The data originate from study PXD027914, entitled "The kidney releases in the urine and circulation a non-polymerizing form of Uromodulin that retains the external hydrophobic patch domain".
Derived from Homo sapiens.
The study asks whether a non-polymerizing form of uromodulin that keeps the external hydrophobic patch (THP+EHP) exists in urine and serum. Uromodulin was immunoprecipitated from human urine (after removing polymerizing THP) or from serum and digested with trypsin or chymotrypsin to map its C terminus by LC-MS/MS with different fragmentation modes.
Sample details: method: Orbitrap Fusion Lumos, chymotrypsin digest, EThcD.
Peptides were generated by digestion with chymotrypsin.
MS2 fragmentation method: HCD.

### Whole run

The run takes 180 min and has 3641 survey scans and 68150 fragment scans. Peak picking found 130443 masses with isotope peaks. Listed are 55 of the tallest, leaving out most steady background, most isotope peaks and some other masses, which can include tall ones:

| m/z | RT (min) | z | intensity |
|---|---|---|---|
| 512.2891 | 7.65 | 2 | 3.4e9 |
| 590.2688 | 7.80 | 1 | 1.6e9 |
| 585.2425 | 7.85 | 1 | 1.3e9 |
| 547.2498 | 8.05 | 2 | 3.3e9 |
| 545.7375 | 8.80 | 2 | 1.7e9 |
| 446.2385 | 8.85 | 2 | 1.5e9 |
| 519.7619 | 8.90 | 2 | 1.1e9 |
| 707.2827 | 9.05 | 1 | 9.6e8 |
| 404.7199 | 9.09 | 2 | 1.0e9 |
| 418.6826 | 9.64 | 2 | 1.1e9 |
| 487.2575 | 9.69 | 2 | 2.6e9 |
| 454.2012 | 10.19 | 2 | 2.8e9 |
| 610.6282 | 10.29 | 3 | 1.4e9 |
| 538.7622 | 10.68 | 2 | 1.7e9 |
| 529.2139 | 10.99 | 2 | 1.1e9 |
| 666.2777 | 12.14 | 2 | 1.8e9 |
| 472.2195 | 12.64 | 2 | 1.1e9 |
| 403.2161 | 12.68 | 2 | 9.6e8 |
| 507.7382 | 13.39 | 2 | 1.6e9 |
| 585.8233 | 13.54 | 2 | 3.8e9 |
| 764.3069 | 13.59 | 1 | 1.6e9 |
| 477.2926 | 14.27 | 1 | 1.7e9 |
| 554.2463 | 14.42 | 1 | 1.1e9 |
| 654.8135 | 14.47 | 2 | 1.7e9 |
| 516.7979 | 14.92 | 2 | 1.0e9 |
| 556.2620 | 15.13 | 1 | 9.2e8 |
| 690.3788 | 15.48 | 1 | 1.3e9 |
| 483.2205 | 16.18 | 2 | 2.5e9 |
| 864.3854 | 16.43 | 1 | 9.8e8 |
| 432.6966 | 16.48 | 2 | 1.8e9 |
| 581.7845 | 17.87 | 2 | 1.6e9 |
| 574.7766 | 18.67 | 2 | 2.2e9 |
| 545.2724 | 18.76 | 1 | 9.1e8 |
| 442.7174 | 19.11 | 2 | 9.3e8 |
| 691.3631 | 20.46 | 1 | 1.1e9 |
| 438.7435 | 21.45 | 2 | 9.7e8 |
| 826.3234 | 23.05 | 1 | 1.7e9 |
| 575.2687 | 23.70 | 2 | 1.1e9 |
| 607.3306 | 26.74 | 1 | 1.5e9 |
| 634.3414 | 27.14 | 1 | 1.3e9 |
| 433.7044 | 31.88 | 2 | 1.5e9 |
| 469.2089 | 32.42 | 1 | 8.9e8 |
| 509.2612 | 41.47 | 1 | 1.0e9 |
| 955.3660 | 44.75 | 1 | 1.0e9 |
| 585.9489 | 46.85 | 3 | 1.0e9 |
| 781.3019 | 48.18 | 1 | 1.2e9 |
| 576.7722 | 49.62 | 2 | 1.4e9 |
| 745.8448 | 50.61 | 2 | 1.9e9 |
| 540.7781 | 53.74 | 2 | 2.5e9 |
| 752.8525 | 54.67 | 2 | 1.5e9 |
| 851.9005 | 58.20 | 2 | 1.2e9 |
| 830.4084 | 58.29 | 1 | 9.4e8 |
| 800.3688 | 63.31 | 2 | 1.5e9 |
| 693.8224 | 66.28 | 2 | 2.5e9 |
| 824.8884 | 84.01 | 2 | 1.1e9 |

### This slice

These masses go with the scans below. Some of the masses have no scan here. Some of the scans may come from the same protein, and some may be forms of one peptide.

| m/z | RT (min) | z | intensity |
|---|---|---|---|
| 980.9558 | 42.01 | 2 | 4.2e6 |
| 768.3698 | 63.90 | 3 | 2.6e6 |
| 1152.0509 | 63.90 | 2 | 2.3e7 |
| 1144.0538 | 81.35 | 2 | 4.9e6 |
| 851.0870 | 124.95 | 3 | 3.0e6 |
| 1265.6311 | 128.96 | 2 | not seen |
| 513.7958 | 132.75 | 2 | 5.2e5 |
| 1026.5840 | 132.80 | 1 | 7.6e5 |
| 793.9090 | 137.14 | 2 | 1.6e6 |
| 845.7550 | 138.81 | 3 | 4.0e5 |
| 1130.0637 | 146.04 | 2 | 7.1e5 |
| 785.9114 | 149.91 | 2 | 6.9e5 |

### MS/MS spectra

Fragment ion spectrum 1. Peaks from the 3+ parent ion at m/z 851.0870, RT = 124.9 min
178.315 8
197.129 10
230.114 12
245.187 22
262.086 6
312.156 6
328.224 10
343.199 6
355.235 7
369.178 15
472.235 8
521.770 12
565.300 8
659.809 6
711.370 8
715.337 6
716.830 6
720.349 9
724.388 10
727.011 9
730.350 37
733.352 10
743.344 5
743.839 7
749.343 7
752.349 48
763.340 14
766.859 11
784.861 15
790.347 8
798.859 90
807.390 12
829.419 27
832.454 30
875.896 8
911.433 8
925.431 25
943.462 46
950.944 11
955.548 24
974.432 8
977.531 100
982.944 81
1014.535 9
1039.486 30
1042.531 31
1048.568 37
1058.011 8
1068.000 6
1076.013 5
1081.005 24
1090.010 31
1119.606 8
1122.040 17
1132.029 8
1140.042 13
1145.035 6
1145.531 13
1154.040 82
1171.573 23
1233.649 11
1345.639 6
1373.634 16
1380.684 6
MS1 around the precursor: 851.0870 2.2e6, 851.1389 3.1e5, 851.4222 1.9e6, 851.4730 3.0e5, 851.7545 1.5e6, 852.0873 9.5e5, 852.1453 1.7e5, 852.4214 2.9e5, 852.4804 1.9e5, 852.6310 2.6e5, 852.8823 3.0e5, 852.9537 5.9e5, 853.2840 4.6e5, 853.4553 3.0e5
Identified fragments: none made
Rank 1: none found

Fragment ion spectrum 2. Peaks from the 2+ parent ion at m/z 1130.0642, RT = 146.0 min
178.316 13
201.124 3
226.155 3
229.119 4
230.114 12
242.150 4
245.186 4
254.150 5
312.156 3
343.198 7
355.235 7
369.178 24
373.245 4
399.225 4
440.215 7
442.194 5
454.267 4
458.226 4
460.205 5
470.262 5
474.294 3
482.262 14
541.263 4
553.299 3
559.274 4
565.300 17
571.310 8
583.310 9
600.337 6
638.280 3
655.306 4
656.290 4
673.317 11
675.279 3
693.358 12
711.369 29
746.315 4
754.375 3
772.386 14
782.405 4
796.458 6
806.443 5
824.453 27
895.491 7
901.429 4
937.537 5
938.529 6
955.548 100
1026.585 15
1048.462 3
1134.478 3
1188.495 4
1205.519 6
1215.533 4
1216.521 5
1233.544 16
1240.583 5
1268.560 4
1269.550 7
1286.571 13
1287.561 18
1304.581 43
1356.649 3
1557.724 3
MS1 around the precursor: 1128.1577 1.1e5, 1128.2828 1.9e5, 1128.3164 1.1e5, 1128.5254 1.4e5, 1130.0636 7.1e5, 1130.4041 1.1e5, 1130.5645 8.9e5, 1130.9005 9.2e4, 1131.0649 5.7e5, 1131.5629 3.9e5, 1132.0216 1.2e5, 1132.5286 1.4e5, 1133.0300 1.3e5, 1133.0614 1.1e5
Identified fragments: 201.124 (internal VE-CO) | 229.119 (internal VE) | 230.114 (internal TQ) | 242.150 (internal QL) | 245.186 (y2) | 254.150 (internal PGV) | 343.198 (internal LTQ) | 355.235 (y3-H2O) | 369.178 (internal PGVD) | 373.245 (y3) | 442.194 (b5-H2O) | 458.226 (internal DLTQ) | 460.205 (b5) | 474.294 (y4) | 482.262 (internal PGVDL) | 541.263 (b6-H2O) | 559.274 (b6) | 583.310 (internal PGVDLT) | 655.306 (b7-H2O) | 656.290 (b7-NH3) | 673.317 (b7) | 754.375 (b8-H2O) | 772.386 (b8) | 901.429 (b9) | 937.537 (y9-H2O) | 938.529 (y9-NH3) | 955.548 (y9) | 1026.585 (y10) | 1048.462 (b10) | 1215.533 (b12-H2O) | 1216.521 (b12-NH3) | 1233.544 (b12) | 1240.583 (b13-CH4SO) | 1286.571 (b13-H2O) | 1287.561 (b13-NH3) | 1304.581 (b13) | 1557.724 (b16)
Rank 1: VSTGDVNVEM[Oxidation]NAAPGVDLTQLL (99%)

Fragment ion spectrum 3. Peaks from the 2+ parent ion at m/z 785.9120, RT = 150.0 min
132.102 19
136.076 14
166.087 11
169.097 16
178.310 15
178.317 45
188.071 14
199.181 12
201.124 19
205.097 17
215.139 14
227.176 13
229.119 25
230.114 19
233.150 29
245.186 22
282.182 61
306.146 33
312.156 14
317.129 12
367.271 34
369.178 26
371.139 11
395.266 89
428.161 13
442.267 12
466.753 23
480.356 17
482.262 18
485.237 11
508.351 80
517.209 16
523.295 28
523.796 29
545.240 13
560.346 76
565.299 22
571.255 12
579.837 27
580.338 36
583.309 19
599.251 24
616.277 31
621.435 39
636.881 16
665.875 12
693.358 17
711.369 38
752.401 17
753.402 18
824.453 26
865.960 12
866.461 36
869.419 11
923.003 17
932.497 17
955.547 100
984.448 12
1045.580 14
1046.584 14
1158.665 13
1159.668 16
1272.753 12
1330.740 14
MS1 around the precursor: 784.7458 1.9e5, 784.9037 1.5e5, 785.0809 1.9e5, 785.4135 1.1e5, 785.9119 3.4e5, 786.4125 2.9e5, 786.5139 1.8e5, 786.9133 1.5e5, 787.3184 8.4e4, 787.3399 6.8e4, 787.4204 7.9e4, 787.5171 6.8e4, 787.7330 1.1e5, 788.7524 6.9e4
Against scan 2, this peptide measures about 688.30 Da lighter. Recurring here: that scan's y2 and y9. Shifted by that mass: scan 2's b12 to 545.240 (b5 here), b13 to 616.277 (b6 here), b16 to 869.419 (b9 here).
Identified fragments: 132.102 (y1) | 201.124 (a2) | 227.176 (y2-H2O) | 229.119 (b2) | 245.186 (y2) | 545.240 (b5) | 599.251 (b6-NH3) | 616.277 (b6) | 869.419 (b9) | 955.547 (y9) | 984.448 (b10)
Rank 1: VEMNAAPGVDLTQLL (99%)

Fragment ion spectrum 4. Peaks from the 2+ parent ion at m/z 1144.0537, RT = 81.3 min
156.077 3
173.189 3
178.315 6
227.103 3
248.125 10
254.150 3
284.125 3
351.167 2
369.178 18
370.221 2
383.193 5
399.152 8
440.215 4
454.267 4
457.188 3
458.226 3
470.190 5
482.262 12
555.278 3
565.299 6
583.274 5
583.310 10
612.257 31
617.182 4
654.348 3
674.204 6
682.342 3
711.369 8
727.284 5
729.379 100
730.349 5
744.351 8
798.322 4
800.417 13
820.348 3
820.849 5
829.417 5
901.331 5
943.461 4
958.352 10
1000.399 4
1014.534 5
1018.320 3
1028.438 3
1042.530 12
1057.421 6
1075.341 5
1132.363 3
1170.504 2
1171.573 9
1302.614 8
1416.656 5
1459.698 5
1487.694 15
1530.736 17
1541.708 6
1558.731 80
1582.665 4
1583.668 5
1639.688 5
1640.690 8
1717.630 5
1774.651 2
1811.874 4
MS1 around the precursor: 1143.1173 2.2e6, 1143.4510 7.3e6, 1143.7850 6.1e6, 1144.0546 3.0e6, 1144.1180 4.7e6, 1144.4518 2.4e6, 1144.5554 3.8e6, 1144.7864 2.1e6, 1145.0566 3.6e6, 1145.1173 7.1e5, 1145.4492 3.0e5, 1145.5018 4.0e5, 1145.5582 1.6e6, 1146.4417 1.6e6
Identified fragments: 248.125 (y2) | 254.150 (internal PGV) | 369.178 (internal PGVD) | 370.221 (b3) | 458.226 (y4-H2O) | 482.262 (internal PGVDL) | 583.310 (internal PGVDLT) | 711.369 (y7-H2O) | 729.379 (y7) | 730.349 (b7) | 744.351 (b14²⁺) | 800.417 (y8) | 829.417 (b8) | 943.461 (b9) | 1014.534 (a10) | 1042.530 (b10) | 1171.573 (b11) | 1302.614 (b12) | 1416.656 (b13) | 1459.698 (a14) | 1487.694 (b14) | 1530.736 (a15) | 1541.708 (b15-NH3) | 1558.731 (b15) | 1811.874 (b18)
Rank 1: RNVSTGDVNVEMNAAPGVDLTQ (99%)

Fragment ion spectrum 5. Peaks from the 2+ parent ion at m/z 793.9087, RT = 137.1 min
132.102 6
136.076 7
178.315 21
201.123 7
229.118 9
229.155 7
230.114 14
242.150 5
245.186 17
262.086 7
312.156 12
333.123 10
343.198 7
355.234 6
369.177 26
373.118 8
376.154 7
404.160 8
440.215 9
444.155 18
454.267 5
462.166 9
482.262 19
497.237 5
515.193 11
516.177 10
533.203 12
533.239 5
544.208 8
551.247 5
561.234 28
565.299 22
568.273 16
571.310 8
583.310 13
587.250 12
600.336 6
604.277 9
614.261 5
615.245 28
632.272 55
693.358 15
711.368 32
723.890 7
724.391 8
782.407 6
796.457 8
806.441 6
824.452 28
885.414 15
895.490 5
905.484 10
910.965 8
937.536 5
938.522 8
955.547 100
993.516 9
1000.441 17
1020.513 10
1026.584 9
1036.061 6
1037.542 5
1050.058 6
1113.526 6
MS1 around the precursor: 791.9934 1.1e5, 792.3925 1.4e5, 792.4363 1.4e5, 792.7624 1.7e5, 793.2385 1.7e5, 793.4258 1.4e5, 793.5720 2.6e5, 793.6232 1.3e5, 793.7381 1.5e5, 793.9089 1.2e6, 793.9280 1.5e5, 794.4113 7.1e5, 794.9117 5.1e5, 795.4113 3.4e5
Compared with scan 3, this peptide measures about 15.99 Da heavier. Shared peaks include scan 3's b2, y1, y2 and y9. Shifted by that mass: that scan's b5 to 561.234, b6 to 632.272, b9 to 885.414, b10 to 1000.441.
Identified fragments: 132.102 (y1) | 201.123 (a2) | 229.118 (b2) | 245.186 (y2) | 312.156 (b3-CH4SO) | 333.123 (internal M[Oxidation]NA) | 343.198 (internal LTQ) | 355.234 (y3-H2O) | 369.177 (internal PGVD) | 376.154 (b3) | 404.160 (internal M[Oxidation]NAA) | 462.166 (internal EM[Oxidation]NA) | 482.262 (internal PGVDL) | 497.237 (b5-CH4SO) | 533.239 (a5) | 544.208 (b5-NH3) | 561.234 (b5) | 568.273 (b6-CH4SO) | 583.310 (internal PGVDLT) | 604.277 (a6) | 614.261 (b6-H2O) | 615.245 (b6-NH3) | 632.272 (b6) | 885.414 (b9) | 937.536 (y9-H2O) | 938.522 (y9-NH3) | 955.547 (y9) | 1000.441 (b10) | 1026.584 (y10) | 1113.526 (b11)
Rank 1: VEM[Oxidation]NAAPGVDLTQLL (99%)

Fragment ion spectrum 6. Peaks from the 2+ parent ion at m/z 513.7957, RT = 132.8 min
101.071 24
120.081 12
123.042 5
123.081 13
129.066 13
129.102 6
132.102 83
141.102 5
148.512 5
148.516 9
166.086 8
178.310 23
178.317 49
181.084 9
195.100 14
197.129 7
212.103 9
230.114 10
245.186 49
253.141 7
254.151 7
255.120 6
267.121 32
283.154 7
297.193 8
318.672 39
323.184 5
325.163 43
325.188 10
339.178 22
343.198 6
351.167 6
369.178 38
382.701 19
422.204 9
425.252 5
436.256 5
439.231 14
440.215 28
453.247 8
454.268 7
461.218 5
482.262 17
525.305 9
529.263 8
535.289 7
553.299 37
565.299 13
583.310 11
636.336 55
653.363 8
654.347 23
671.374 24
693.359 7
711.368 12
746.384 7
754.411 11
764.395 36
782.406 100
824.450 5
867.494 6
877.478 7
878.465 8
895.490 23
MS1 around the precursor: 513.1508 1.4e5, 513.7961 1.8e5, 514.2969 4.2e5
Against scan 3, this peptide measures about 544.23 Da lighter. Recurring here: scan 3's y1 and y2. Moved by the same mass: scan 3's b9 to 325.188 (b4 here), b10 to 440.215 (b5 here).
Identified fragments: 101.071 (imm Q) | 132.102 (y1) | 141.102 (a2) | 212.103 (internal TQ-H2O) | 230.114 (internal TQ) | 245.186 (y2) | 254.151 (internal PGV) | 297.193 (a4) | 325.188 (b4) | 343.198 (internal LTQ) | 369.178 (internal PGVD) | 422.204 (b5-H2O) | 440.215 (b5) | 482.262 (internal PGVDL) | 525.305 (a6) | 535.289 (b6-H2O) | 553.299 (b6) | 583.310 (internal PGVDLT) | 636.336 (b7-H2O) | 654.347 (b7) | 754.411 (a8) | 764.395 (b8-H2O) | 782.406 (b8) | 867.494 (a9) | 877.478 (b9-H2O) | 878.465 (b9-NH3) | 895.490 (b9)
Rank 1: APGVDLTQLL (99%)

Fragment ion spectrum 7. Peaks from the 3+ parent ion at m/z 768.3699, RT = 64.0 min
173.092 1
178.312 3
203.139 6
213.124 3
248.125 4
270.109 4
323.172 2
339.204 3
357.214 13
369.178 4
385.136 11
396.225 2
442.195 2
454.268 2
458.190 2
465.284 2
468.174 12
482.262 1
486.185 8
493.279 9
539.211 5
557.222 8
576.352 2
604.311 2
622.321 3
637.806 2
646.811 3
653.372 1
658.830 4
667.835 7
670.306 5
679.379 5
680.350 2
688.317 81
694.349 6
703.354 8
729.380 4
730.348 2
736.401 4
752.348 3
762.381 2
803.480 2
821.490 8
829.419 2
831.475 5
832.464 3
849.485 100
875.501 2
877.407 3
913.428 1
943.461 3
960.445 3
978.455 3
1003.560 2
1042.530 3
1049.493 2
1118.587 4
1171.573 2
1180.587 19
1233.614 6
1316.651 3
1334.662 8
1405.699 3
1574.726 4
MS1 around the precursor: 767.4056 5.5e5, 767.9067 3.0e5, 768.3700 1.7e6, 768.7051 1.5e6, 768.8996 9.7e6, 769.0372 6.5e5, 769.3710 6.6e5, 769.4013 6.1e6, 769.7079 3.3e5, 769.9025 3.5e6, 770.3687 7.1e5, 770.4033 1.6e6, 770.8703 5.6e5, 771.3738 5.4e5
Compared with scan 4, the neutral mass is about 16.00 Da heavier. Shared peaks include scan 4's b7, b8, b9, b10, b11, y2 and y7. Shifted by that mass, divided by the ion's charge: that scan's b14²⁺ to 752.348, b15 to 1574.726.
Identified fragments: 248.125 (y2) | 729.380 (y7) | 730.348 (b7) | 752.348 (b14²⁺) | 829.419 (b8) | 943.461 (b9) | 1042.530 (b10) | 1171.573 (b11) | 1574.726 (b15)
Rank 1: RNVSTGDVNVEM[Oxidation]NAAPGVDLTQ (90%)

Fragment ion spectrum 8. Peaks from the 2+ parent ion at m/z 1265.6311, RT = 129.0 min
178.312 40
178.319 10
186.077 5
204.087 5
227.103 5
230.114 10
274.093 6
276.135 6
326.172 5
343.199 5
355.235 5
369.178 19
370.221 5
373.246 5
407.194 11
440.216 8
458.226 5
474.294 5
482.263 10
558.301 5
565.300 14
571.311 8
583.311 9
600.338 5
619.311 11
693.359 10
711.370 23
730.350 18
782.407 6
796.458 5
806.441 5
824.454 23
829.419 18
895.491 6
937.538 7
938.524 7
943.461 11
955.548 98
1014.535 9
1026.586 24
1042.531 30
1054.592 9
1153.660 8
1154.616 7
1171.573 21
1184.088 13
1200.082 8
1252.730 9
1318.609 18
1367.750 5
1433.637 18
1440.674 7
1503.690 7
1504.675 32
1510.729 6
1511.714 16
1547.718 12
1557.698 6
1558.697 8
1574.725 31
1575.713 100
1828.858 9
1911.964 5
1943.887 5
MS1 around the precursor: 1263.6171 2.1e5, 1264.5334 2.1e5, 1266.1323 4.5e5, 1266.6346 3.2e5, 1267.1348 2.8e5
Relative to scan 7, this peptide measures about 227.16 Da heavier. Recurring here: scan 7's b7, b8, b9, b10 and b11.
Identified fragments: 230.114 (internal TQ) | 343.199 (internal LTQ) | 355.235 (y3-H2O) | 369.178 (internal PGVD) | 370.221 (b3) | 373.246 (y3) | 458.226 (internal DLTQ) | 474.294 (y4) | 482.263 (internal PGVDL) | 558.301 (b5) | 583.311 (internal PGVDLT) | 730.350 (b7) | 829.419 (b8) | 937.538 (y9-H2O) | 938.524 (y9-NH3) | 943.461 (b9) | 955.548 (y9) | 1014.535 (a10) | 1026.586 (y10) | 1042.531 (b10) | 1171.573 (b11) | 1200.082 (b23²⁺) | 1318.609 (b12) | 1433.637 (b13) | 1440.674 (b14-CH4SO) | 1504.675 (b14) | 1511.714 (b15-CH4SO) | 1547.718 (a15) | 1557.698 (b15-H2O) | 1558.697 (b15-NH3) | 1575.713 (b15) | 1828.858 (b18) | 1943.887 (b19)
Rank 1: RNVSTGDVNVEM[Oxidation]N[Deamidated]AAPGVDLTQLL (99%)

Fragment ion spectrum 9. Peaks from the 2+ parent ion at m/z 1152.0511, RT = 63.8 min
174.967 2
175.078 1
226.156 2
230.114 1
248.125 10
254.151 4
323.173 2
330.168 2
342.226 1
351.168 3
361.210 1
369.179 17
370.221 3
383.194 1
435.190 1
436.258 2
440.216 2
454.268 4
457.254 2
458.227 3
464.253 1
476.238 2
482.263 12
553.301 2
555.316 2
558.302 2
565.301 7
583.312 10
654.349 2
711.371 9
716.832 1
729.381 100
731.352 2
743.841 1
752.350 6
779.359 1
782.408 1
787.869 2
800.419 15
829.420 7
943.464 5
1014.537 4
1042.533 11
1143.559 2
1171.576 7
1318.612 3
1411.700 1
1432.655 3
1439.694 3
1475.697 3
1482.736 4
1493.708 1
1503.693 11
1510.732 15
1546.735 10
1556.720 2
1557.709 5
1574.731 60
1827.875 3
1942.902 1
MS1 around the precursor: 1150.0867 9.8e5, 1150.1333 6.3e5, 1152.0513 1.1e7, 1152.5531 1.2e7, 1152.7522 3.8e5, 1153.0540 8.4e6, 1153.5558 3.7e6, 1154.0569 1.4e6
Same neutral mass as scan 7, in a different charge state and at about the same time. The peaks in common include scan 7's b8, b9, b10, b11, b14²⁺, b15, y2 and y7.
Identified fragments: 230.114 (y2-H2O) | 248.125 (y2) | 254.151 (internal PGV) | 330.168 (internal DLT) | 342.226 (a3) | 361.210 (y3) | 369.179 (internal PGVD) | 370.221 (b3) | 457.254 (b4) | 458.227 (y4-H2O) | 476.238 (y4) | 482.263 (internal PGVDL) | 558.302 (b5) | 583.312 (internal PGVDLT) | 711.371 (y7-H2O) | 716.832 (b13²⁺) | 729.381 (y7) | 743.841 (b14-NH3²⁺) | 752.350 (b14²⁺) | 779.359 (b15-NH3²⁺) | 782.408 (y8-H2O) | 787.869 (b15²⁺) | 800.419 (y8) | 829.420 (b8) | 943.464 (b9) | 1014.537 (a10) | 1042.533 (b10) | 1171.576 (b11) | 1318.612 (b12) | 1432.655 (b13) | 1439.694 (b14-CH4SO) | 1475.697 (a14) | 1503.693 (b14) | 1510.732 (b15-CH4SO) | 1546.735 (a15) | 1556.720 (b15-H2O) | 1557.709 (b15-NH3) | 1574.731 (b15) | 1827.875 (b18) | 1942.902 (b19)
Rank 1: RNVSTGDVNVEM[Oxidation]NAAPGVDLTQ (99%)

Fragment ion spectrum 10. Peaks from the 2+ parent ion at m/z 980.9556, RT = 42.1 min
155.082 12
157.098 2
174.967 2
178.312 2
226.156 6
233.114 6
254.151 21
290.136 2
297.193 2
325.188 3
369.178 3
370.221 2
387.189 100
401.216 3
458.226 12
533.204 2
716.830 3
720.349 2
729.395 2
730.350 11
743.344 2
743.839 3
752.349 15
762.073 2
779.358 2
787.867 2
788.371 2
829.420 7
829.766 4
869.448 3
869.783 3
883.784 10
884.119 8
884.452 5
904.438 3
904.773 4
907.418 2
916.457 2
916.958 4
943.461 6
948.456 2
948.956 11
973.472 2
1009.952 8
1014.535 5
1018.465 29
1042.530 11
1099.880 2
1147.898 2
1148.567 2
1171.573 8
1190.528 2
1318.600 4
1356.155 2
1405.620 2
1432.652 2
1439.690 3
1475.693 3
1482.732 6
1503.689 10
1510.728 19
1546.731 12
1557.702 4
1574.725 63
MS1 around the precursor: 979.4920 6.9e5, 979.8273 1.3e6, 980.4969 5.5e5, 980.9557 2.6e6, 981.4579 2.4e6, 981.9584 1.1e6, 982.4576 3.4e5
Against scan 9, this peptide measures about 342.19 Da lighter. Shared peaks include that scan's b11, b12, b13, b13²⁺, b14, b14²⁺, b15 and b15²⁺. Moved by the same mass: scan 9's y7 to 387.189 (y4 here), y8 to 458.226 (y5 here).
Identified fragments: 155.082 (internal PG) | 157.098 (internal GV) | 233.114 (y2) | 254.151 (internal PGV) | 290.136 (y3) | 325.188 (internal APGV) | 369.178 (y4-H2O) | 370.221 (b3) | 387.189 (y4) | 458.226 (y5) | 716.830 (b13²⁺) | 730.350 (b7) | 743.344 (b14-H2O²⁺) | 743.839 (b14-NH3²⁺) | 752.349 (b14²⁺) | 779.358 (b15-NH3²⁺) | 787.867 (b15²⁺) | 788.371 (b15²⁺+i) | 829.420 (b8) | 943.461 (b9) | 948.956 (precursor-CH4SO²⁺) | 1014.535 (a10) | 1042.530 (b10) | 1171.573 (b11) | 1318.600 (b12) | 1432.652 (b13) | 1439.690 (b14-CH4SO) | 1475.693 (a14) | 1503.689 (b14) | 1510.728 (b15-CH4SO) | 1546.731 (a15) | 1557.702 (b15-NH3) | 1574.725 (b15)
Rank 1: RNVSTGDVNVEM[Oxidation]NAAPGVD (99%)

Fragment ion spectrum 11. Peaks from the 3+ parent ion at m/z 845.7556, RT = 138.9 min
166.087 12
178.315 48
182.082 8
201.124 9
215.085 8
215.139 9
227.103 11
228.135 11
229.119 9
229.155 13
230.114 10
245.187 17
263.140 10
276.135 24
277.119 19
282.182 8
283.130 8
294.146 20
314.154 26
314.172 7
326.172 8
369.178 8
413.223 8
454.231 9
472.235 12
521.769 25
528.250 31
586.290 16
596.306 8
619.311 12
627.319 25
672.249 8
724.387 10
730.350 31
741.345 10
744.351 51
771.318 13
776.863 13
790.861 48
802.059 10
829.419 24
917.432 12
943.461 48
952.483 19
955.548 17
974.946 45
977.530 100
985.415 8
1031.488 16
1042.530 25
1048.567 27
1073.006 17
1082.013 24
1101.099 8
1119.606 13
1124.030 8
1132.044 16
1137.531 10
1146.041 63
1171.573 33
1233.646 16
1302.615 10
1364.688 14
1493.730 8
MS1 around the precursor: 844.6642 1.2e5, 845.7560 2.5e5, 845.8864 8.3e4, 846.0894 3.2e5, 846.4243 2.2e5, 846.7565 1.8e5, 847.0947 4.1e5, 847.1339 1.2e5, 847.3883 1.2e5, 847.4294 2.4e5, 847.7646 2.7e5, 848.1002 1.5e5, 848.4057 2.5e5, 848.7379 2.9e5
Relative to scan 4, the neutral mass is about 248.15 Da heavier. The peaks in common include that scan's b7, b8, b9, b10, b11, b12 and b14²⁺. Shifted by that mass: scan 4's y7 to 977.530 (y9 here), y8 to 1048.567 (y10 here).
Identified fragments: 201.124 (internal VE-CO) | 215.139 (internal LT) | 229.119 (internal VE) | 230.114 (internal TQ) | 245.187 (y2) | 472.235 (b9²⁺) | 521.769 (b10²⁺) | 586.290 (b11²⁺) | 724.387 (y6) | 730.350 (b7) | 744.351 (b14²⁺) | 829.419 (b8) | 943.461 (b9) | 974.946 (b19²⁺) | 977.530 (y9) | 1031.488 (b20²⁺) | 1042.530 (b10) | 1048.567 (y10) | 1073.006 (b21-H2O²⁺) | 1082.013 (b21²⁺) | 1119.606 (y11) | 1137.531 (b22-NH3²⁺) | 1146.041 (b22²⁺) | 1171.573 (b11) | 1233.646 (y12) | 1302.615 (b12) | 1364.688 (y13) | 1493.730 (y14)
Rank 1: RNVSTGDVNVEMNAAPGVDLTQLL with a sodium ion in place of a proton (+21.982 Da) (unlocalised) (90%)

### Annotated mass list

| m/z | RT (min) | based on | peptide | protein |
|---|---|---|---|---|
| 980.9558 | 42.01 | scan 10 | RNVSTGDVNVEM[Oxidation]NAAPGVD | KRT10 (or a close relative), a contaminant |
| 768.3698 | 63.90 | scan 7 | RNVSTGDVNVEM[Oxidation]NAAPGVDLTQ | KRT10 (or a close relative), a contaminant |
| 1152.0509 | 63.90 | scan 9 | RNVSTGDVNVEM[Oxidation]NAAPGVDLTQ | KRT10 (or a close relative), a contaminant |
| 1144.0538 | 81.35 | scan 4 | RNVSTGDVNVEMNAAPGVDLTQ | KRT10 (or a close relative), a contaminant |
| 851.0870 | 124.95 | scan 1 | no label | - |
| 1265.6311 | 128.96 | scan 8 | RNVSTGDVNVEM[Oxidation]N[Deamidated]AAPGVDLTQLL | KRT10 (or a close relative), a contaminant |
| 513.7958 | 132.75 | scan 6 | APGVDLTQLL | KRT10 (or a close relative), a contaminant |
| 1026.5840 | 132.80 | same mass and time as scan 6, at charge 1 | APGVDLTQLL | KRT10 (or a close relative), a contaminant |
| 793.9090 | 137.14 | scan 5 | VEM[Oxidation]NAAPGVDLTQLL | KRT10 (or a close relative), a contaminant |
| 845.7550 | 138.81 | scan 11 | RNVSTGDVNVEMNAAPGVDLTQLL plus a sodium ion in place of a proton (+21.982 Da), site not determined | KRT10 (or a close relative), a contaminant |
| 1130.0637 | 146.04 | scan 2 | VSTGDVNVEM[Oxidation]NAAPGVDLTQLL | KRT10 (or a close relative), a contaminant |
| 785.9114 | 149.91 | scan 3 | VEMNAAPGVDLTQLL | KRT10 (or a close relative), a contaminant |

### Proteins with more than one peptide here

- Scans 2, 3, 4, 5, 6, 7, 8, 9, 10 and 11: 6 peptides of Keratin, type I cytoskeletal 10 (KRT10, P13645), a common contaminant. These scans cover residues 295-318 of its 584 residues.